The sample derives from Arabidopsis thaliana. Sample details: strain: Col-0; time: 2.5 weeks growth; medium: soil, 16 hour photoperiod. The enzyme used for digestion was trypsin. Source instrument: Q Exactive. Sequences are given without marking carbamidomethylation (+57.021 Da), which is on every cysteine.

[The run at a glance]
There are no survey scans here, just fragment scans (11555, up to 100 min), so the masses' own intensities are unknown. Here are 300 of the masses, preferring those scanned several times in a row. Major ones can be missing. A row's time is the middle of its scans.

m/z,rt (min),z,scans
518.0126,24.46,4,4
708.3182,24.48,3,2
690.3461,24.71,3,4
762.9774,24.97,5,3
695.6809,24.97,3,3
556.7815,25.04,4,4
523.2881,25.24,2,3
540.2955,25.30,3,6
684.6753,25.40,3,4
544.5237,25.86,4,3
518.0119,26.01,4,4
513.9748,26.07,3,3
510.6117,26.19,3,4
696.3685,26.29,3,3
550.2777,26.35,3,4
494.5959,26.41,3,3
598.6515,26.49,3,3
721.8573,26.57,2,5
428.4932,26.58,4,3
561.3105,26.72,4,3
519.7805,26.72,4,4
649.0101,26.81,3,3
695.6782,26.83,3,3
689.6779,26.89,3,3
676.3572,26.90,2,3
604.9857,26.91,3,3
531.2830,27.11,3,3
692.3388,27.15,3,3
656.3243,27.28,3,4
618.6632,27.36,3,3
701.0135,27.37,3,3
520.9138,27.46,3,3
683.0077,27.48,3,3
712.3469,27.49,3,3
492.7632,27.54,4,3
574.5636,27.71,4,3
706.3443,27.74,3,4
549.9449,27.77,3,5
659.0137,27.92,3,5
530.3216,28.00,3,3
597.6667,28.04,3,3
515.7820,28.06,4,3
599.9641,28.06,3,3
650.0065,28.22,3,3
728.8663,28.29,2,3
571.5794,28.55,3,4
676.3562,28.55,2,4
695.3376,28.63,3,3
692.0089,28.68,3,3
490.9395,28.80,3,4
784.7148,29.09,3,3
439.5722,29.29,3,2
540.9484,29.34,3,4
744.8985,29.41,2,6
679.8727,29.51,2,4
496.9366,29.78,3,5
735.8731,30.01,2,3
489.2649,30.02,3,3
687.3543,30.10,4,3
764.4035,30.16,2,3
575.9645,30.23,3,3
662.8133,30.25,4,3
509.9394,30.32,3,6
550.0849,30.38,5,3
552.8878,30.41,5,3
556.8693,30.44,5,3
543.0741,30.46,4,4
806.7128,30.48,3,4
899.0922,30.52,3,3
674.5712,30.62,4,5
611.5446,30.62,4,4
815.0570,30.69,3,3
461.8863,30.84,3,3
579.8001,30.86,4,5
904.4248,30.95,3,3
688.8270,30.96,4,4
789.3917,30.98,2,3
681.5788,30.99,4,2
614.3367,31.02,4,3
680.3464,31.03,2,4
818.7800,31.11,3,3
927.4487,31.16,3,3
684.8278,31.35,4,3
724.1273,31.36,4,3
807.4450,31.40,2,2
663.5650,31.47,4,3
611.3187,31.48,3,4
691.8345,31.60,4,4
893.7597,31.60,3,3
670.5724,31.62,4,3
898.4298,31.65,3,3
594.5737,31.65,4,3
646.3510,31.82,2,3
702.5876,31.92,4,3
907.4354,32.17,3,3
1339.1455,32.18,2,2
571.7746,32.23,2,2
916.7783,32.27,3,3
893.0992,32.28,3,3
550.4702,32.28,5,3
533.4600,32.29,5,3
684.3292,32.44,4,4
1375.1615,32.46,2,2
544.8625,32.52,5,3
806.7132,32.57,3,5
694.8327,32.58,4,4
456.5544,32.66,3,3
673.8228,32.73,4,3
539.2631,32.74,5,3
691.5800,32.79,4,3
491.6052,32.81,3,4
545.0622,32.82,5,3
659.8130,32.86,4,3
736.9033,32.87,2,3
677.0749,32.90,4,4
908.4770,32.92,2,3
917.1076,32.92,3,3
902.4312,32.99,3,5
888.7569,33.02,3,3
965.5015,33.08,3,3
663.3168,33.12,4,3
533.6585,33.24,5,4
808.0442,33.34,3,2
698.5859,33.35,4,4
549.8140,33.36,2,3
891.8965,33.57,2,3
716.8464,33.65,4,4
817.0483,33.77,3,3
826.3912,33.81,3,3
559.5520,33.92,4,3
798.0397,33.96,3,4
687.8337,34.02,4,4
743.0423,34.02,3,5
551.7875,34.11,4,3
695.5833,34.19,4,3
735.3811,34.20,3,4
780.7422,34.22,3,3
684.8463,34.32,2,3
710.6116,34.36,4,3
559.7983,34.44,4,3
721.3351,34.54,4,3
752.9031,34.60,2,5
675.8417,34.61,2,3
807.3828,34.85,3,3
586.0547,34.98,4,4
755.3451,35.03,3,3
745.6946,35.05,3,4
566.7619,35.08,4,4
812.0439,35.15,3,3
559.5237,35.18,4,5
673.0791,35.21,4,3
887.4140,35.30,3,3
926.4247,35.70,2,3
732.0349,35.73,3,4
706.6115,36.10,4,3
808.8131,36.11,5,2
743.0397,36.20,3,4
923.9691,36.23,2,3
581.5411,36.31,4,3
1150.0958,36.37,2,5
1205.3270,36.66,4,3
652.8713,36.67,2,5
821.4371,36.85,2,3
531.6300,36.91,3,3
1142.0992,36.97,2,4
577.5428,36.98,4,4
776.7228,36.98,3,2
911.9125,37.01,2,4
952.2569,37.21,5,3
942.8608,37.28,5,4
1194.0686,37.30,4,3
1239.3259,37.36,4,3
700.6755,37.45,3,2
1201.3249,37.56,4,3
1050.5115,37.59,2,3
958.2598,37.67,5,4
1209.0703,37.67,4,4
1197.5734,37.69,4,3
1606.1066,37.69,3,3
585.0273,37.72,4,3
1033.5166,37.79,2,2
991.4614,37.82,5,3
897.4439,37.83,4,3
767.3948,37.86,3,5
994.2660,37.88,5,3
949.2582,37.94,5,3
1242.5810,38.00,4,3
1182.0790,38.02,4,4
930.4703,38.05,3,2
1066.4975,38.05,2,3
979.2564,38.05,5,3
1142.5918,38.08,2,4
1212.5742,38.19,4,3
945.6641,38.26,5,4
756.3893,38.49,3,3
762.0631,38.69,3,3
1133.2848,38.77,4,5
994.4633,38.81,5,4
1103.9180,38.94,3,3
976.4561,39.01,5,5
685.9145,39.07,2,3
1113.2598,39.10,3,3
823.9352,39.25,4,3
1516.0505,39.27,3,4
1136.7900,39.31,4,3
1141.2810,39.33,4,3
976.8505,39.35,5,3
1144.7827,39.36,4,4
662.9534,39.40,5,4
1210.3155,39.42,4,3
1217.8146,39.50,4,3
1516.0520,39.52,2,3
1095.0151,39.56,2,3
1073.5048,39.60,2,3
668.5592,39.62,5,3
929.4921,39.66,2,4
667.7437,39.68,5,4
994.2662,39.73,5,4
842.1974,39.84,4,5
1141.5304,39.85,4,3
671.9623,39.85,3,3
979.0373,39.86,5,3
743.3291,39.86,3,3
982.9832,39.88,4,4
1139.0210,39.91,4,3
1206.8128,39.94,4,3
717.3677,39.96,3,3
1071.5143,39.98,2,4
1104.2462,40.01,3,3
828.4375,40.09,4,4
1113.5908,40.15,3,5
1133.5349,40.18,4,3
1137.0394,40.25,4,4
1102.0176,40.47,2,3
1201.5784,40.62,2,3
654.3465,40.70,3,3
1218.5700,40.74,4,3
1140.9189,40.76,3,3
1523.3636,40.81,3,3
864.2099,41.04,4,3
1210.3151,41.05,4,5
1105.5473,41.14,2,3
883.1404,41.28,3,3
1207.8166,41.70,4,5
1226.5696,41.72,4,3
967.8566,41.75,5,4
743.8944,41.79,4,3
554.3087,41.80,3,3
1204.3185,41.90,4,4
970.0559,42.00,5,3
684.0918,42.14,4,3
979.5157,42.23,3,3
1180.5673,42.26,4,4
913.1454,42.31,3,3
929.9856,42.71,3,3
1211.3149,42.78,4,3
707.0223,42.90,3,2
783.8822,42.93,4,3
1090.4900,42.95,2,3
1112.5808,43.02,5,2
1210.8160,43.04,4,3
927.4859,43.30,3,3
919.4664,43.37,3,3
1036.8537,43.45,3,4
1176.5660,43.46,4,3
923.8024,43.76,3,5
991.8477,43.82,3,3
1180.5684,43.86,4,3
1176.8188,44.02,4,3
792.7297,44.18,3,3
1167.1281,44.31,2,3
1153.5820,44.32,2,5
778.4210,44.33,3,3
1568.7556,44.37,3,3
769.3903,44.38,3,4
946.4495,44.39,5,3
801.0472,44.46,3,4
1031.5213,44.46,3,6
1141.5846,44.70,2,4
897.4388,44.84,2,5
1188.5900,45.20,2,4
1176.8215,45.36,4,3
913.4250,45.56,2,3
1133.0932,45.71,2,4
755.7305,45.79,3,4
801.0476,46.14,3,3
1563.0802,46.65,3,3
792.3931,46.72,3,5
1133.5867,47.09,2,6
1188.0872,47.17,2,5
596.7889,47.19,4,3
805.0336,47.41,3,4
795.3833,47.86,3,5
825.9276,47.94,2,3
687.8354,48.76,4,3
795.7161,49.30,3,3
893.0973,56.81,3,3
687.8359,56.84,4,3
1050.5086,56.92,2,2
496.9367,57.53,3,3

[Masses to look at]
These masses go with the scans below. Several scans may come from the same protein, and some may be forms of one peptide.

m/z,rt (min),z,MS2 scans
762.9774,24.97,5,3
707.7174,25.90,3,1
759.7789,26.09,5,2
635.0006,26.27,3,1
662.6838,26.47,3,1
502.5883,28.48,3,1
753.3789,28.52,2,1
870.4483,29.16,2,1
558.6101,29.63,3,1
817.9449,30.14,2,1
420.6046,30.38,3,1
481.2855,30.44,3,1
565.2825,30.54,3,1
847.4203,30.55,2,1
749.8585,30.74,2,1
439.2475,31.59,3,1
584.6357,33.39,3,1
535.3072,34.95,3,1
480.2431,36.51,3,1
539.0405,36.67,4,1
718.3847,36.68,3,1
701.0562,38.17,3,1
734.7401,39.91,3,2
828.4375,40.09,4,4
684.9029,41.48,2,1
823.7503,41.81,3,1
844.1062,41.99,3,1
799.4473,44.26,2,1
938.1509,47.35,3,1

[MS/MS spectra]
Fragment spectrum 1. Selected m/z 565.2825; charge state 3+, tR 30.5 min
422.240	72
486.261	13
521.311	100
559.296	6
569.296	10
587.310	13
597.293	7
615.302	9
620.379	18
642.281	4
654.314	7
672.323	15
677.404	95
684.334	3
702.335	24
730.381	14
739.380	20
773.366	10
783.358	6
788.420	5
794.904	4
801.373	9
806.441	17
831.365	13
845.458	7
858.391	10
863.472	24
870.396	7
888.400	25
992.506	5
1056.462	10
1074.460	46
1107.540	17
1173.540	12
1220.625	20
Sequence: SEEKLDEGEGVVGAFK
Conf.: confident, 99%
Protein: Photosystem II D1 precursor processing protein PSB27-H2, chloroplastic (PSB27-2, Q9ZVZ9)
Annotated peaks: 422.240 [y4], 521.311 [y5], 620.379 [y6], 677.404 [y7], 806.441 [y8], 863.472 [y9], 992.506 [y10], 1107.540 [y11], 1220.625 [y12], 739.380 [y14++], 587.310 [b5], 702.335 [b6], 831.365 [b7], 888.400 [b8], 1074.460 [b10], 1173.540 [b11], 788.420 [y8-H2O], 845.458 [y9-H2O], 730.381 [y14-H2O++], 794.904 [y15-H2O++], 569.296 [b5-H2O], 684.334 [b6-H2O], 870.396 [b8-H2O], 1056.462 [b10-H2O], 486.261 [internal EKLD]

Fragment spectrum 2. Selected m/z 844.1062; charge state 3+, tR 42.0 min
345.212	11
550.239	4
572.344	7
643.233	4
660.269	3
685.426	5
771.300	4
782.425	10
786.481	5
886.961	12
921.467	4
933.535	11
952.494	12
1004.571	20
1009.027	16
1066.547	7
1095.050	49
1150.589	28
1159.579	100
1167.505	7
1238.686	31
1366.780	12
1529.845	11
Sequence: VLEGDLMNEYKSFAFTLQVTPK
Conf.: confident, 99%
Protein: MLP-like protein 43 (MLP43, Q9SSK5)
Annotated peaks: 345.212 [y3], 572.344 [y5], 685.426 [y6], 786.481 [y7], 933.535 [y8], 1004.571 [y9], 1238.686 [y11], 1366.780 [y12], 1529.845 [y13], 886.961 [y15++], 952.494 [y16++], 1009.027 [y17++], 1066.547 [y18++], 1095.050 [y19++], 1159.579 [y20++], 1150.589 [y20-H2O++]

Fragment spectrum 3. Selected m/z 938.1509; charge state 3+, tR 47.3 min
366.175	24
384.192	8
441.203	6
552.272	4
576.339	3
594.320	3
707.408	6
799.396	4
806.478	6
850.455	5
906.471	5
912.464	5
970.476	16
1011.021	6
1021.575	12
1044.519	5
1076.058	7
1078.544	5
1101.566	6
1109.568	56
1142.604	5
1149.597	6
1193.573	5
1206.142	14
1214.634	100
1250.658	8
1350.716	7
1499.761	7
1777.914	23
Sequence: AGPSAPLPDEVKTEILDDLNKAEEFL as its M+1 isotope
Conf.: tentative, 60%
Protein: Photosystem II D1 precursor processing protein PSB27-H2, chloroplastic (PSB27-2, Q9ZVZ9), if the peptide is right
Annotated peaks: 1078.544 [y9], 1193.573 [y10], 1777.914 [y15], 1109.568 [y19++], 1214.634 [y21++], 384.192 [b5], 594.320 [b7], 366.175 [b5-H2O], 441.203 [internal PDEV], 552.272 [internal PLPDE]

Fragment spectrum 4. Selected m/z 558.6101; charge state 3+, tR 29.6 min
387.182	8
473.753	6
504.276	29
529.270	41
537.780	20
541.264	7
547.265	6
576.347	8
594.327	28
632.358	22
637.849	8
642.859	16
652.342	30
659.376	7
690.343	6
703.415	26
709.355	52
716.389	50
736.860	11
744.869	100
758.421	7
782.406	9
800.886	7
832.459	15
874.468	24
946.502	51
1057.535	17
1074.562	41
Sequence: GQADDIQNEAKELSR
Conf.: confident, 99%
Protein: ATP-dependent Clp protease proteolytic subunit-related protein 2, chloroplastic (CLPR2, Q9XJ36)
Annotated peaks: 504.276 [y4], 703.415 [y6], 832.459 [y7], 946.502 [y8], 473.753 [y8++], 1074.562 [y9], 537.780 [y9++], 594.327 [y10++], 709.355 [y12++], 744.869 [y13++], 1057.535 [y9-NH3], 529.270 [y9-NH3++]

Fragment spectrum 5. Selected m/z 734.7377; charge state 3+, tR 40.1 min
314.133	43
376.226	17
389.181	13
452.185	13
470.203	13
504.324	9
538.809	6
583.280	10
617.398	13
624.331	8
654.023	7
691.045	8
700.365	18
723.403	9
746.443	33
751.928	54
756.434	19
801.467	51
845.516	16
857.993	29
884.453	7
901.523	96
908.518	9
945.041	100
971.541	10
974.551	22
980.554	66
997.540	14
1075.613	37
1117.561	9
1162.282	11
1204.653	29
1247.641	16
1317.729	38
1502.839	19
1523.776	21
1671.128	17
Sequence: [Acetyl]-AEASSLVGKLETEVEIKASAK
Conf.: confident, 99%
Protein: MLP-like protein 43 (MLP43, Q9SSK5)
Annotated peaks: 376.226 [y4], 504.324 [y5], 617.398 [y6], 746.443 [y7], 845.516 [y8], 974.551 [y9], 1075.613 [y10], 1204.653 [y11], 1317.729 [y12], 723.403 [y13++], 1502.839 [y14], 751.928 [y14++], 801.467 [y15++], 857.993 [y16++], 901.523 [y17++], 945.041 [y18++], 980.554 [y19++], 314.133 [b3], 971.541 [y19-H2O++], 583.280 [b6-H2O]

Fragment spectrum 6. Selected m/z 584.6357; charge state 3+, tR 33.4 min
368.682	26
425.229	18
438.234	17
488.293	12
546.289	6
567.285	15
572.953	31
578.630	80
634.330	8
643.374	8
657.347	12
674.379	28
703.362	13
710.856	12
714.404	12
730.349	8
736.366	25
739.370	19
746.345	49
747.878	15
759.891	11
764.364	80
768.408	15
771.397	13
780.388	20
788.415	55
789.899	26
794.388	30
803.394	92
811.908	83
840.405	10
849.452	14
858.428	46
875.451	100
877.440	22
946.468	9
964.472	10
Sequence: ESIRDYLSNWRGQK
Conf.: confident, 99%
Protein: Photosystem II D1 precursor processing protein PSB27-H2, chloroplastic (PSB27-2, Q9ZVZ9)
Annotated peaks: 488.293 [y4], 674.379 [y5], 788.415 [y6], 875.451 [y7], 438.234 [y7++], 768.408 [y12++], 811.908 [y13++], 764.364 [b6], 877.440 [b7], 964.472 [b8], 710.856 [b11++], 739.370 [b12++], 803.394 [b13++], 657.347 [y5-NH3], 771.397 [y6-NH3], 858.428 [y7-NH3], 567.285 [y9-H2O++], 703.362 [y11-NH3++], 759.891 [y12-NH3++], 746.345 [b6-H2O], 946.468 [b8-H2O], 730.349 [b12-H2O++], 794.388 [b13-H2O++], 736.366 [a6], 849.452 [a7], 578.630 [precursor-H2O+++]

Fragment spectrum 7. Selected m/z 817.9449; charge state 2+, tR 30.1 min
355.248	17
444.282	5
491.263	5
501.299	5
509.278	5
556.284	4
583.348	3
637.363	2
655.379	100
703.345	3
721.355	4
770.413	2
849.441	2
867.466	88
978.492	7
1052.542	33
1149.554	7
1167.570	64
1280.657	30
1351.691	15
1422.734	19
Sequence: LVAAIDGQPDPGGPTVK
Conf.: confident, 99%
Protein: UPF0603 protein At1g54780, chloroplastic (At1g54780, Q9ZVL6)
Annotated peaks: 444.282 [y4], 501.299 [y5], 655.379 [y7], 770.413 [y8], 867.466 [y9], 1052.542 [y11], 1167.570 [y12], 1280.657 [y13], 1351.691 [y14], 1422.734 [y15], 583.348 [b6], 637.363 [y7-H2O], 849.441 [y9-H2O], 978.492 [y10-NH3], 1149.554 [y12-H2O], 703.345 [y15-NH3++], 509.278 [internal PGGPTV]

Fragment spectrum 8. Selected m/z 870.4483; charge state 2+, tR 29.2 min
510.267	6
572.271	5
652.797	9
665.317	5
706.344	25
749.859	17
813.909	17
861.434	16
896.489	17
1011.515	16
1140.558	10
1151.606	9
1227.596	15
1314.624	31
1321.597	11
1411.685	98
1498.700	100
Sequence: IKSPSSEDTTALSTFR
Conf.: confident, 99%
Protein: Fatty-acid-binding protein 3, chloroplastic (FAP3, Q9C8L2)
Annotated peaks: 510.267 [y4], 896.489 [y8], 1011.515 [y9], 1140.558 [y10], 1227.596 [y11], 1314.624 [y12], 1411.685 [y13], 706.344 [y13++], 1498.700 [y14], 749.859 [y14++], 813.909 [y15++]

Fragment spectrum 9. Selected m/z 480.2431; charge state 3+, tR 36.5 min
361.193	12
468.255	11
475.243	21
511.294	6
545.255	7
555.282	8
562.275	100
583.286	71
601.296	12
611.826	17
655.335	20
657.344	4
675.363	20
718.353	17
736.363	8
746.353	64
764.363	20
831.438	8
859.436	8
Against scan 6, the neutral mass is about 313.18 Da lighter. Shared peaks include that scan's b6. Moved by the same mass, divided by the ion's charge: that scan's y5 to 361.193 (y2 here), y6 to 475.243 (y3 here), y7 to 562.275 (y4 here), y12++ to 611.826 (y9++ here), y13++ to 655.335 (y10++ here).
Sequence: ESIRDYLSNWR
Conf.: confident, 99%
Protein: Photosystem II D1 precursor processing protein PSB27-H2, chloroplastic (PSB27-2, Q9ZVZ9)
Annotated peaks: 361.193 [y2], 475.243 [y3], 562.275 [y4], 675.363 [y5], 555.282 [y8++], 611.826 [y9++], 655.335 [y10++], 601.296 [b5], 764.363 [b6], 545.255 [y4-NH3], 657.344 [y5-H2O], 468.255 [b4-H2O], 583.286 [b5-H2O], 746.353 [b6-H2O], 859.436 [b7-H2O], 736.363 [a6]

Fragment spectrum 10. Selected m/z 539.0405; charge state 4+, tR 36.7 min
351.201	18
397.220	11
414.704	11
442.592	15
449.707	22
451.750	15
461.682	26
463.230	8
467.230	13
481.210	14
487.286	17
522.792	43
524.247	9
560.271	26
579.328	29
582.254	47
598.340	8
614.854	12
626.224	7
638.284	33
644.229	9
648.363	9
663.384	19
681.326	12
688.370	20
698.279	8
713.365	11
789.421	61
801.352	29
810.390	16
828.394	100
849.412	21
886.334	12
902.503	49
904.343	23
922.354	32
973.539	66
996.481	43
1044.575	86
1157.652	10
Sequence: FVTHIDDPAIAALTKYYSK
Conf.: confident, 99%
Protein: Methyltransferase type 11 domain-containing protein (At4g29590, A0A178UTX2)
Annotated peaks: 560.271 [y4], 688.370 [y5], 789.421 [y6], 902.503 [y7], 451.750 [y7++], 973.539 [y8], 1044.575 [y9], 522.792 [y9++], 1157.652 [y10], 579.328 [y10++], 614.854 [y11++], 663.384 [y12++], 442.592 [y12+++], 598.340 [b5], 713.365 [b6], 828.394 [b7], 414.704 [b7++], 463.230 [b8++], 996.481 [b9], 810.390 [b7-H2O], 467.230 [internal THID], 481.210 [internal HIDD]

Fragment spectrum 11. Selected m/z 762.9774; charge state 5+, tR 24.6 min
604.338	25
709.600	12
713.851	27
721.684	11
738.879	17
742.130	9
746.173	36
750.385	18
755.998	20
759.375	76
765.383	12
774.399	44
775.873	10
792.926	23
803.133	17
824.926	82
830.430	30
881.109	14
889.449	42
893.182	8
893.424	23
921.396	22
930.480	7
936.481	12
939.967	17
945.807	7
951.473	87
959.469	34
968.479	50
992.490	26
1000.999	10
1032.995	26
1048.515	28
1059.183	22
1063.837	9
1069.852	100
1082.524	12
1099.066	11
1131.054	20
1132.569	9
Sequence: KLSSSTPEEPDHNKPVEGTETATRPATNAELM[Oxidation]ASAK
Conf.: fairly confident, 90%
Protein: Nodulin-related protein 2 (At1g13930, Q9XI93)
Annotated peaks: 765.383 [y7], 738.879 [y14++], 774.399 [y15++], 824.926 [y16++], 889.449 [y17++], 939.967 [y18++], 968.479 [y19++], 1032.995 [y20++], 1082.524 [y21++], 1131.054 [y22++], 951.473 [y27+++], 1069.852 [y30+++], 604.338 [b6], 830.430 [b8], 959.469 [b9], 775.873 [b14++], 721.684 [b20+++], 992.490 [b28+++], 1059.183 [b30+++], 792.926 [y16-CH4SO++], 936.481 [y19-CH4SO++], 1000.999 [y20-CH4SO++], 1099.066 [y22-CH4SO++], 759.375 [precursor-H2O^5]

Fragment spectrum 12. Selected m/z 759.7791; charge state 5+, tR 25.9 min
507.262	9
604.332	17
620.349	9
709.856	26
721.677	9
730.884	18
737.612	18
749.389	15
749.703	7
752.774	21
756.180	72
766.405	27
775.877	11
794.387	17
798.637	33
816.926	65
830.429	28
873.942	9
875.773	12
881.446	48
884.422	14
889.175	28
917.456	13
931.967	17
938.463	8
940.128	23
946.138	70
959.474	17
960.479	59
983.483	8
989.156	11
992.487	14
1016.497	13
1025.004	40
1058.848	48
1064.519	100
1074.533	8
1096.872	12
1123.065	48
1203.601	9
Relative to scan 11, this peptide measures about 15.99 Da lighter. Recurring here: scan 11's b6, b8, b9, b14++, b20+++ and b28+++. Moved by the same mass, divided by the ion's charge: that scan's y7 to 749.389, y14++ to 730.884, y15++ to 766.405, y16++ to 816.926, y17++ to 881.446.
Sequence: KLSSSTPEEPDHNKPVEGTETATRPATNAELMASAK
Conf.: fairly confident, 90%
Protein: Nodulin-related protein 2 (At1g13930, Q9XI93)
Annotated peaks: 507.262 [y5], 620.349 [y6], 749.389 [y7], 1203.601 [y12], 730.884 [y14++], 766.405 [y15++], 816.926 [y16++], 881.446 [y17++], 931.967 [y18++], 960.479 [y19++], 1025.004 [y20++], 1074.533 [y21++], 1123.065 [y22++], 946.138 [y27+++], 989.156 [y28+++], 1064.519 [y30+++], 604.332 [b6], 830.429 [b8], 959.474 [b9], 775.877 [b14++], 873.942 [b16++], 938.463 [b17++], 721.677 [b20+++], 992.487 [b28+++], 1096.872 [b31+++], 1016.497 [y20-NH3++], 756.180 [precursor-H2O^5]

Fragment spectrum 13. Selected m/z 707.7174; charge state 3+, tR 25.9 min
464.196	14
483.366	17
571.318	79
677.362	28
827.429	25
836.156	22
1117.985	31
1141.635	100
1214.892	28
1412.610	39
Sequence: LVAAIDGQPDPGGPTVKDSKR
Conf.: tentative, 60%
Protein: UPF0603 protein At1g54780, chloroplastic (At1g54780, Q9ZVL6), if the peptide is right
Annotated peaks: 1141.635 [y11], 571.318 [y11++], 677.362 [y13++], 827.429 [y16++]

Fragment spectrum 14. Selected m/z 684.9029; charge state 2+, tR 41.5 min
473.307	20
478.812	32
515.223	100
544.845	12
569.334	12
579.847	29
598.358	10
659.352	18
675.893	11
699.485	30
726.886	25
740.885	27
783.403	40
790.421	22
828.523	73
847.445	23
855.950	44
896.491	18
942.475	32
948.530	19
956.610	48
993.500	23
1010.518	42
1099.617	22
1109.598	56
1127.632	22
Sequence: [Gln->pyro-Glu]-QVAMKELLNVIK
Conf.: confident, 99%
Protein: hypothetical protein (At3g60810, A0A384LPW6)
Annotated peaks: 473.307 [y4], 699.485 [y6], 828.523 [y7], 956.610 [y8], 478.812 [y8++], 579.847 [y10++], 783.403 [b7], 896.491 [b8], 1010.518 [b9], 1109.598 [b10], 993.500 [b9-NH3], 675.893 [precursor-H2O++]

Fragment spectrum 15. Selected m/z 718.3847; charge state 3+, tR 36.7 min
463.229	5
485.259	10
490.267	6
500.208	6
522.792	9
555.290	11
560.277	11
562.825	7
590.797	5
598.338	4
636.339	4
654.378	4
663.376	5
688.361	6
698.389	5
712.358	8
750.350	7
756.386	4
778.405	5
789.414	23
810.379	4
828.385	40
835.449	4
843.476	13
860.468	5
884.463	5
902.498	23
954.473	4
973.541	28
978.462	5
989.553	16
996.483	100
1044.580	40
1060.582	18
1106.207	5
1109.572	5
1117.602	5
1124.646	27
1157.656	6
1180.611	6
The same neutral mass as scan 10, at another charge and at about the same time. Shared peaks include that scan's y5, y6, y7, y8, y9, y9++, y10 and y12++.
Sequence: FVTHIDDPAIAALTKYYSK
Conf.: confident, 99%
Protein: Methyltransferase type 11 domain-containing protein (At4g29590, A0A178UTX2)
Annotated peaks: 560.277 [y4], 688.361 [y5], 789.414 [y6], 902.498 [y7], 973.541 [y8], 1044.580 [y9], 522.792 [y9++], 1157.656 [y10], 663.376 [y12++], 778.405 [y14++], 636.339 [y17+++], 485.259 [b4], 598.338 [b5], 828.385 [b7], 463.229 [b8++], 996.483 [b9], 1109.572 [b10], 555.290 [b10++], 1180.611 [b11], 590.797 [b11++], 654.378 [y12-H2O++], 810.379 [b7-H2O], 978.462 [b9-H2O]

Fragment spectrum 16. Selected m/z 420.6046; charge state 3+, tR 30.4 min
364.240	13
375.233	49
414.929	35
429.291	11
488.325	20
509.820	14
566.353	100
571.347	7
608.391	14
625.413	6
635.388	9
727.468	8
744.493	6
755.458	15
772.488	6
Sequence: KLRLNFITVR
Conf.: confident, 99%
Protein: UPF0603 protein At1g54780, chloroplastic (At1g54780, Q9ZVL6)
Annotated peaks: 375.233 [y3], 488.325 [y4], 635.388 [y5], 509.820 [y8++], 566.353 [y9++], 625.413 [b5], 772.488 [b6], 608.391 [b5-NH3], 755.458 [b6-NH3], 744.493 [a6], 414.929 [precursor-NH3+++]

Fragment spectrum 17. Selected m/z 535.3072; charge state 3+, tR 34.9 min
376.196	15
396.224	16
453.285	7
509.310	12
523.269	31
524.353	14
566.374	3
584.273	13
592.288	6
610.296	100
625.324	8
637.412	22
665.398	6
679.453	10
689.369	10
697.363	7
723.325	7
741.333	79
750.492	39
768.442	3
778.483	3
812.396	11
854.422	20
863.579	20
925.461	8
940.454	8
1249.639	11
Sequence: ILKPGGLALMSFSNR
Conf.: confident, 99%
Protein: Methyltransferase type 11 domain-containing protein (At4g29590, A0A178UTX2)
Annotated peaks: 376.196 [y3], 523.269 [y4], 610.296 [y5], 741.333 [y6], 854.422 [y7], 925.461 [y8], 1249.639 [y12], 625.324 [y12++], 689.369 [y13++], 566.374 [b6], 679.453 [b7], 750.492 [b8], 863.579 [b9], 592.288 [y5-H2O], 723.325 [y6-H2O], 396.224 [internal PGGLA], 509.310 [internal PGGLAL]

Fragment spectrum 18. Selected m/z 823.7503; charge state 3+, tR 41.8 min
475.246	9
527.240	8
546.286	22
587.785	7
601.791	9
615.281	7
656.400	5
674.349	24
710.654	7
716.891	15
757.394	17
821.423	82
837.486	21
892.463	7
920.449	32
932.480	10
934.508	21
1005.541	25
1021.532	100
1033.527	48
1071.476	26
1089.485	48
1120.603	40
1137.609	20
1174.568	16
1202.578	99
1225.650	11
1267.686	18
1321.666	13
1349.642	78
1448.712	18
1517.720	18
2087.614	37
Sequence: SADEIQRDSSLFVSIFQAQAEK
Conf.: fairly confident, 90%
Protein: Fatty-acid-binding protein 3, chloroplastic (FAP3, Q9C8L2)
Annotated peaks: 475.246 [y4], 546.286 [y5], 674.349 [y6], 821.423 [y7], 934.508 [y8], 1021.532 [y9], 1120.603 [y10], 1267.686 [y11], 1089.485 [b10], 1202.578 [b11], 601.791 [b11++], 1349.642 [b12], 1448.712 [b13], 1071.476 [b10-H2O], 1517.720 [b14-H2O]

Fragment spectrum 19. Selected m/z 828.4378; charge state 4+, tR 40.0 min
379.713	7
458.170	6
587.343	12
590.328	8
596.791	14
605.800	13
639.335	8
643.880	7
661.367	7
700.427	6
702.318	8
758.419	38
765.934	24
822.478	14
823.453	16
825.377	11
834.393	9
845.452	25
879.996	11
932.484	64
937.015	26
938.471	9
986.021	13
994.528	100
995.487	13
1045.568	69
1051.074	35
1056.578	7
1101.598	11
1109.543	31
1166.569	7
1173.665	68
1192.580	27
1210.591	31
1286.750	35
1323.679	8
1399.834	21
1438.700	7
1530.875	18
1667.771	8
Sequence: none found

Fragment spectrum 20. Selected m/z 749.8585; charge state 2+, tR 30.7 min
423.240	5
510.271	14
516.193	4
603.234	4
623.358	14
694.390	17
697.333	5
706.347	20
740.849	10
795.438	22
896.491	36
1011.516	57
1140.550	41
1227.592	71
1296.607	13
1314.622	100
Against scan 8, this peptide measures about 241.18 Da lighter. Recurring here: scan 8's y4, y8, y9, y10, y11, y12 and y13++.
Sequence: SPSSEDTTALSTFR
Conf.: confident, 99%
Protein: Fatty-acid-binding protein 3, chloroplastic (FAP3, Q9C8L2)
Annotated peaks: 423.240 [y3], 510.271 [y4], 623.358 [y5], 694.390 [y6], 795.438 [y7], 896.491 [y8], 1011.516 [y9], 1140.550 [y10], 1227.592 [y11], 1314.622 [y12], 706.347 [y13++], 603.234 [b6], 1296.607 [y12-H2O], 697.333 [y13-H2O++], 740.849 [precursor-H2O++]

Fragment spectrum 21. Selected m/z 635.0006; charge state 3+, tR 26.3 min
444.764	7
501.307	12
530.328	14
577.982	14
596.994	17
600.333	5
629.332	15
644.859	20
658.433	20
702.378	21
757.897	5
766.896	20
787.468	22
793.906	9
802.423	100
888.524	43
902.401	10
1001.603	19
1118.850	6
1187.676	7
Sequence: NGKAEDTGELTEKEIIR
Conf.: confident, 99%
Protein: Protein MET1, chloroplastic (MET1, Q94BS2)
Annotated peaks: 530.328 [y4], 658.433 [y5], 787.468 [y6], 888.524 [y7], 444.764 [y7++], 1001.603 [y8], 501.307 [y8++], 1187.676 [y10], 644.859 [y11++], 702.378 [y12++], 766.896 [y13++], 802.423 [y14++], 577.982 [y15+++], 902.401 [b9], 757.897 [y13-H2O++], 793.906 [y14-NH3++], 629.332 [precursor-NH3+++]

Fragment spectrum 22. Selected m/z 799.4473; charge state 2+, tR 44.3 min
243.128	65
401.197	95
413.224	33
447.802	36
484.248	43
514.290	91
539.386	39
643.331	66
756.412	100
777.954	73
Sequence: AETVLEIGVGTGPNLK
Conf.: leaning, 75%
Protein: Uncharacterized protein F10D13_17 (F10D13_17, Q9C786), if the peptide is right
Annotated peaks: 401.197 [b4], 514.290 [b5], 643.331 [b6], 756.412 [b7], 413.224 [y9-NH3++]

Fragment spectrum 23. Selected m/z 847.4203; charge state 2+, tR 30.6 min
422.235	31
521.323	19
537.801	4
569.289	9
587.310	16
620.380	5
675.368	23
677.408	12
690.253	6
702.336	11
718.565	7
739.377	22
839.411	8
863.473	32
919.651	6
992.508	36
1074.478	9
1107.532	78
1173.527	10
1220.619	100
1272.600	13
The same neutral mass as scan 1, in a different charge state and at about the same time. Shared peaks include that scan's y4, y6, y7, y9, y10, y11, y12 and y14++.
Sequence: SEEKLDEGEGVVGAFK
Conf.: confident, 99%
Protein: Photosystem II D1 precursor processing protein PSB27-H2, chloroplastic (PSB27-2, Q9ZVZ9)
Annotated peaks: 422.235 [y4], 620.380 [y6], 677.408 [y7], 863.473 [y9], 992.508 [y10], 1107.532 [y11], 1220.619 [y12], 739.377 [y14++], 587.310 [b5], 702.336 [b6], 1074.478 [b10], 1173.527 [b11], 1272.600 [b12], 569.289 [b5-H2O]

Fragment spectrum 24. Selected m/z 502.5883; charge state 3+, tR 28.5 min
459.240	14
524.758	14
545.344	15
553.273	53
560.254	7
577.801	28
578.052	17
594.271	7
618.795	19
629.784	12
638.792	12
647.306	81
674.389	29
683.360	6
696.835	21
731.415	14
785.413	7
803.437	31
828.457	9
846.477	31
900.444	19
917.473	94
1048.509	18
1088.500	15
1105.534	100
Sequence: IVGMGMNEEELKR
Conf.: confident, 99%
Protein: Methyltransferase type 11 domain-containing protein (At4g29590, A0A178UTX2)
Annotated peaks: 545.344 [y4], 674.389 [y5], 803.437 [y6], 917.473 [y7], 459.240 [y7++], 1048.509 [y8], 524.758 [y8++], 1105.534 [y9], 553.273 [y9++], 618.795 [y10++], 647.306 [y11++], 696.835 [y12++], 785.413 [y6-H2O], 900.444 [y7-NH3], 1088.500 [y9-NH3], 638.792 [y11-NH3++]

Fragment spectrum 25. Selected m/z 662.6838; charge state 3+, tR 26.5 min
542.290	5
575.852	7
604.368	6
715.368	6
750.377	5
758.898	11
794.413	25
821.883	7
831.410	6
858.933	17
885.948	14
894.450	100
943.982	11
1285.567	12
Sequence: VVAEAAQAAARNESDKLDK
Conf.: fairly confident, 90%
Protein: Nodulin-related protein 2 (At1g13930, Q9XI93)
Annotated peaks: 758.898 [y14++], 794.413 [y15++], 858.933 [y16++], 894.450 [y17++], 943.982 [y18++], 750.377 [y14-NH3++], 885.948 [y17-NH3++]

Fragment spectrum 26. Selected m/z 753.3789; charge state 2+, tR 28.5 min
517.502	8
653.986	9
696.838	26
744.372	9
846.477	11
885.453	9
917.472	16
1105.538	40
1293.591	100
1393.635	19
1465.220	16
Same neutral mass as scan 24, at another charge and at about the same time. Shared peaks include that scan's y7, y9 and y12++.
Sequence: IVGMGMNEEELKR
Conf.: fairly confident, 90%
Protein: Methyltransferase type 11 domain-containing protein (At4g29590, A0A178UTX2)
Annotated peaks: 917.472 [y7], 1105.538 [y9], 1293.591 [y11], 696.838 [y12++], 744.372 [precursor-H2O++]

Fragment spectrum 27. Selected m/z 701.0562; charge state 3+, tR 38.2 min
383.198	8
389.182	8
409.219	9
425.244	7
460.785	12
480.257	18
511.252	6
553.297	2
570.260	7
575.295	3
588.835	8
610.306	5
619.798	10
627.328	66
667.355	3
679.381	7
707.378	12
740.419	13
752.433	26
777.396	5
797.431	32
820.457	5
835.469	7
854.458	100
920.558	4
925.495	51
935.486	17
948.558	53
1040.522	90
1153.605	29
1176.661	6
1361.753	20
Sequence: LKPLGDAGPVIDAGGIFAYAR
Conf.: tentative, 50%
Next best: LKPIGDAGPVIDAGGIFAYAR (tentative, 50%)
The I/L forms fit the peaks equally well.
Protein: 3-isopropylmalate dehydratase small subunit 3 (SSU3, Q9LYT7) (or a close relative)
Annotated peaks, assuming the first: 409.219 [y3], 480.257 [y4], 627.328 [y5], 740.419 [y6], 797.431 [y7], 854.458 [y8], 925.495 [y9], 1040.522 [y10], 1153.605 [y11], 752.433 [b8], 425.244 [b9++], 948.558 [b10], 1176.661 [b12], 588.835 [b12++], 1361.753 [b15], 610.306 [y5-NH3], 920.558 [a10], 511.252 [internal PLGDAG], 553.297 [internal PVIDAG]

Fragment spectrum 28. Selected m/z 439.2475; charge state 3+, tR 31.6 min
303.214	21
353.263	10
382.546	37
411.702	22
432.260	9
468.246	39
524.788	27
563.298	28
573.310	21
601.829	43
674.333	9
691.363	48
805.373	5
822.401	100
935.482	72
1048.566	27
Sequence: IGPLLMQMEKR
Conf.: confident, 99%
Protein: Protein MET1, chloroplastic (MET1, Q94BS2)
Annotated peaks: 303.214 [y2], 432.260 [y3], 563.298 [y4], 691.363 [y5], 822.401 [y6], 411.702 [y6++], 935.482 [y7], 468.246 [y7++], 1048.566 [y8], 524.788 [y8++], 573.310 [y9++], 382.546 [y9+++], 601.829 [y10++], 674.333 [y5-NH3], 805.373 [y6-NH3]

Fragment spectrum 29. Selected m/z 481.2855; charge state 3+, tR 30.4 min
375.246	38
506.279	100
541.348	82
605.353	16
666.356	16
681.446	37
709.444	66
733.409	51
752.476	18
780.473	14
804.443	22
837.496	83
Sequence: IRITGPAAGVMTVR
Conf.: fairly confident, 90%
Protein: NifU-like protein 2, chloroplastic (NIFU2, Q93W20)
Annotated peaks: 506.279 [y4], 605.353 [y5], 733.409 [y7], 804.443 [y8], 541.348 [b5], 709.444 [b7], 780.473 [b8], 837.496 [b9], 681.446 [a7]

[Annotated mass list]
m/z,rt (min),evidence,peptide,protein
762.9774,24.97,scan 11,KLSSSTPEEPDHNKPVEGTETATRPATNAELM[Oxidation]ASAK,At1g13930
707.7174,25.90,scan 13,LVAAIDGQPDPGGPTVKDSKR (uncertain),"At1g54780, if the peptide is right"
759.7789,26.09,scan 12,KLSSSTPEEPDHNKPVEGTETATRPATNAELMASAK,At1g13930
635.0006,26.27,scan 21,NGKAEDTGELTEKEIIR,MET1
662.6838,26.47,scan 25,VVAEAAQAAARNESDKLDK,At1g13930
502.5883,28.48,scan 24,IVGMGMNEEELKR,Methyltransferase type 11 domain-containing protein (A0A178UTX2)
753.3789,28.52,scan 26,IVGMGMNEEELKR,Methyltransferase type 11 domain-containing protein (A0A178UTX2)
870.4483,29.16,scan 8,IKSPSSEDTTALSTFR,FAP3
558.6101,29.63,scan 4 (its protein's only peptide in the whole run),GQADDIQNEAKELSR,CLPR2 (rests on one peptide)
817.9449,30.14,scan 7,LVAAIDGQPDPGGPTVK,At1g54780
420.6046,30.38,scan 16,KLRLNFITVR,At1g54780
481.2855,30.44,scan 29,IRITGPAAGVMTVR,NIFU2
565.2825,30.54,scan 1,SEEKLDEGEGVVGAFK,PSB27-2
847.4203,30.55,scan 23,SEEKLDEGEGVVGAFK,PSB27-2
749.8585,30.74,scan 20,SPSSEDTTALSTFR,FAP3
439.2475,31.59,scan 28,IGPLLMQMEKR,MET1
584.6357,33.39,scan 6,ESIRDYLSNWRGQK,PSB27-2
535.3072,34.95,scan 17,ILKPGGLALMSFSNR,Methyltransferase type 11 domain-containing protein (A0A178UTX2)
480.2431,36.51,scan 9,ESIRDYLSNWR,PSB27-2
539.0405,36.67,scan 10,FVTHIDDPAIAALTKYYSK,Methyltransferase type 11 domain-containing protein (A0A178UTX2)
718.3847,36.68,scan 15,FVTHIDDPAIAALTKYYSK,Methyltransferase type 11 domain-containing protein (A0A178UTX2)
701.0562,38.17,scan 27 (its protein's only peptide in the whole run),LKPLGDAGPVIDAGGIFAYAR (I or L uncertain),SSU3 (or a close relative) (rests on one peptide)
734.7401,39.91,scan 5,[Acetyl]-AEASSLVGKLETEVEIKASAK,MLP43
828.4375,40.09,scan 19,unknown,-
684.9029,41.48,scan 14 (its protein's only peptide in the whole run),[Gln->pyro-Glu]-QVAMKELLNVIK,hypothetical protein (A0A384LPW6) (rests on one peptide)
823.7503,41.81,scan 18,SADEIQRDSSLFVSIFQAQAEK,FAP3
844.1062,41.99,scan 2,VLEGDLMNEYKSFAFTLQVTPK,MLP43
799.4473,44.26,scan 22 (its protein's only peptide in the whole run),AETVLEIGVGTGPNLK (uncertain),"Uncharacterized protein F10D13_17 (Q9C786), if the peptide is right (rests on one peptide)"
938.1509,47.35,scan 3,AGPSAPLPDEVKTEILDDLNKAEEFL as its M+1 isotope (uncertain),"PSB27-2, if the peptide is right"

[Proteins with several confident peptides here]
- Scans 1, 6, 9 and 23: 3 peptides of Photosystem II D1 precursor processing protein PSB27-H2, chloroplastic (PSB27-2, Q9ZVZ9). These scans cover residues 68-83 and 136-149 of its 199 residues. Scan 3 may belong here too.
- Scans 2 and 5: 2 peptides of MLP-like protein 43 (MLP43, Q9SSK5). These scans cover residues 2-22 and 91-112 of its 158 residues.
- Scans 7 and 16: 2 peptides of UPF0603 protein At1g54780, chloroplastic (At1g54780, Q9ZVL6). These scans cover residues 127-136 and 222-238 of its 285 residues. Scan 13 may belong here too.
- Scans 8, 18 and 20: 3 peptides of Fatty-acid-binding protein 3, chloroplastic (FAP3, Q9C8L2). These scans cover residues 147-168 and 195-210 of its 287 residues.
- Scans 10, 15, 17, 24 and 26: 3 peptides of Methyltransferase type 11 domain-containing protein (At4g29590, A0A178UTX2). These scans cover residues 130-148, 180-192 and 242-256 of its 317 residues.
- Scans 11, 12 and 25: 2 peptides of Nodulin-related protein 2 (At1g13930, Q9XI93). These scans cover residues 10-64 of its 155 residues.
- Scans 21 and 28: 2 peptides of Protein MET1, chloroplastic (MET1, Q94BS2). These scans cover residues 160-187 of its 335 residues.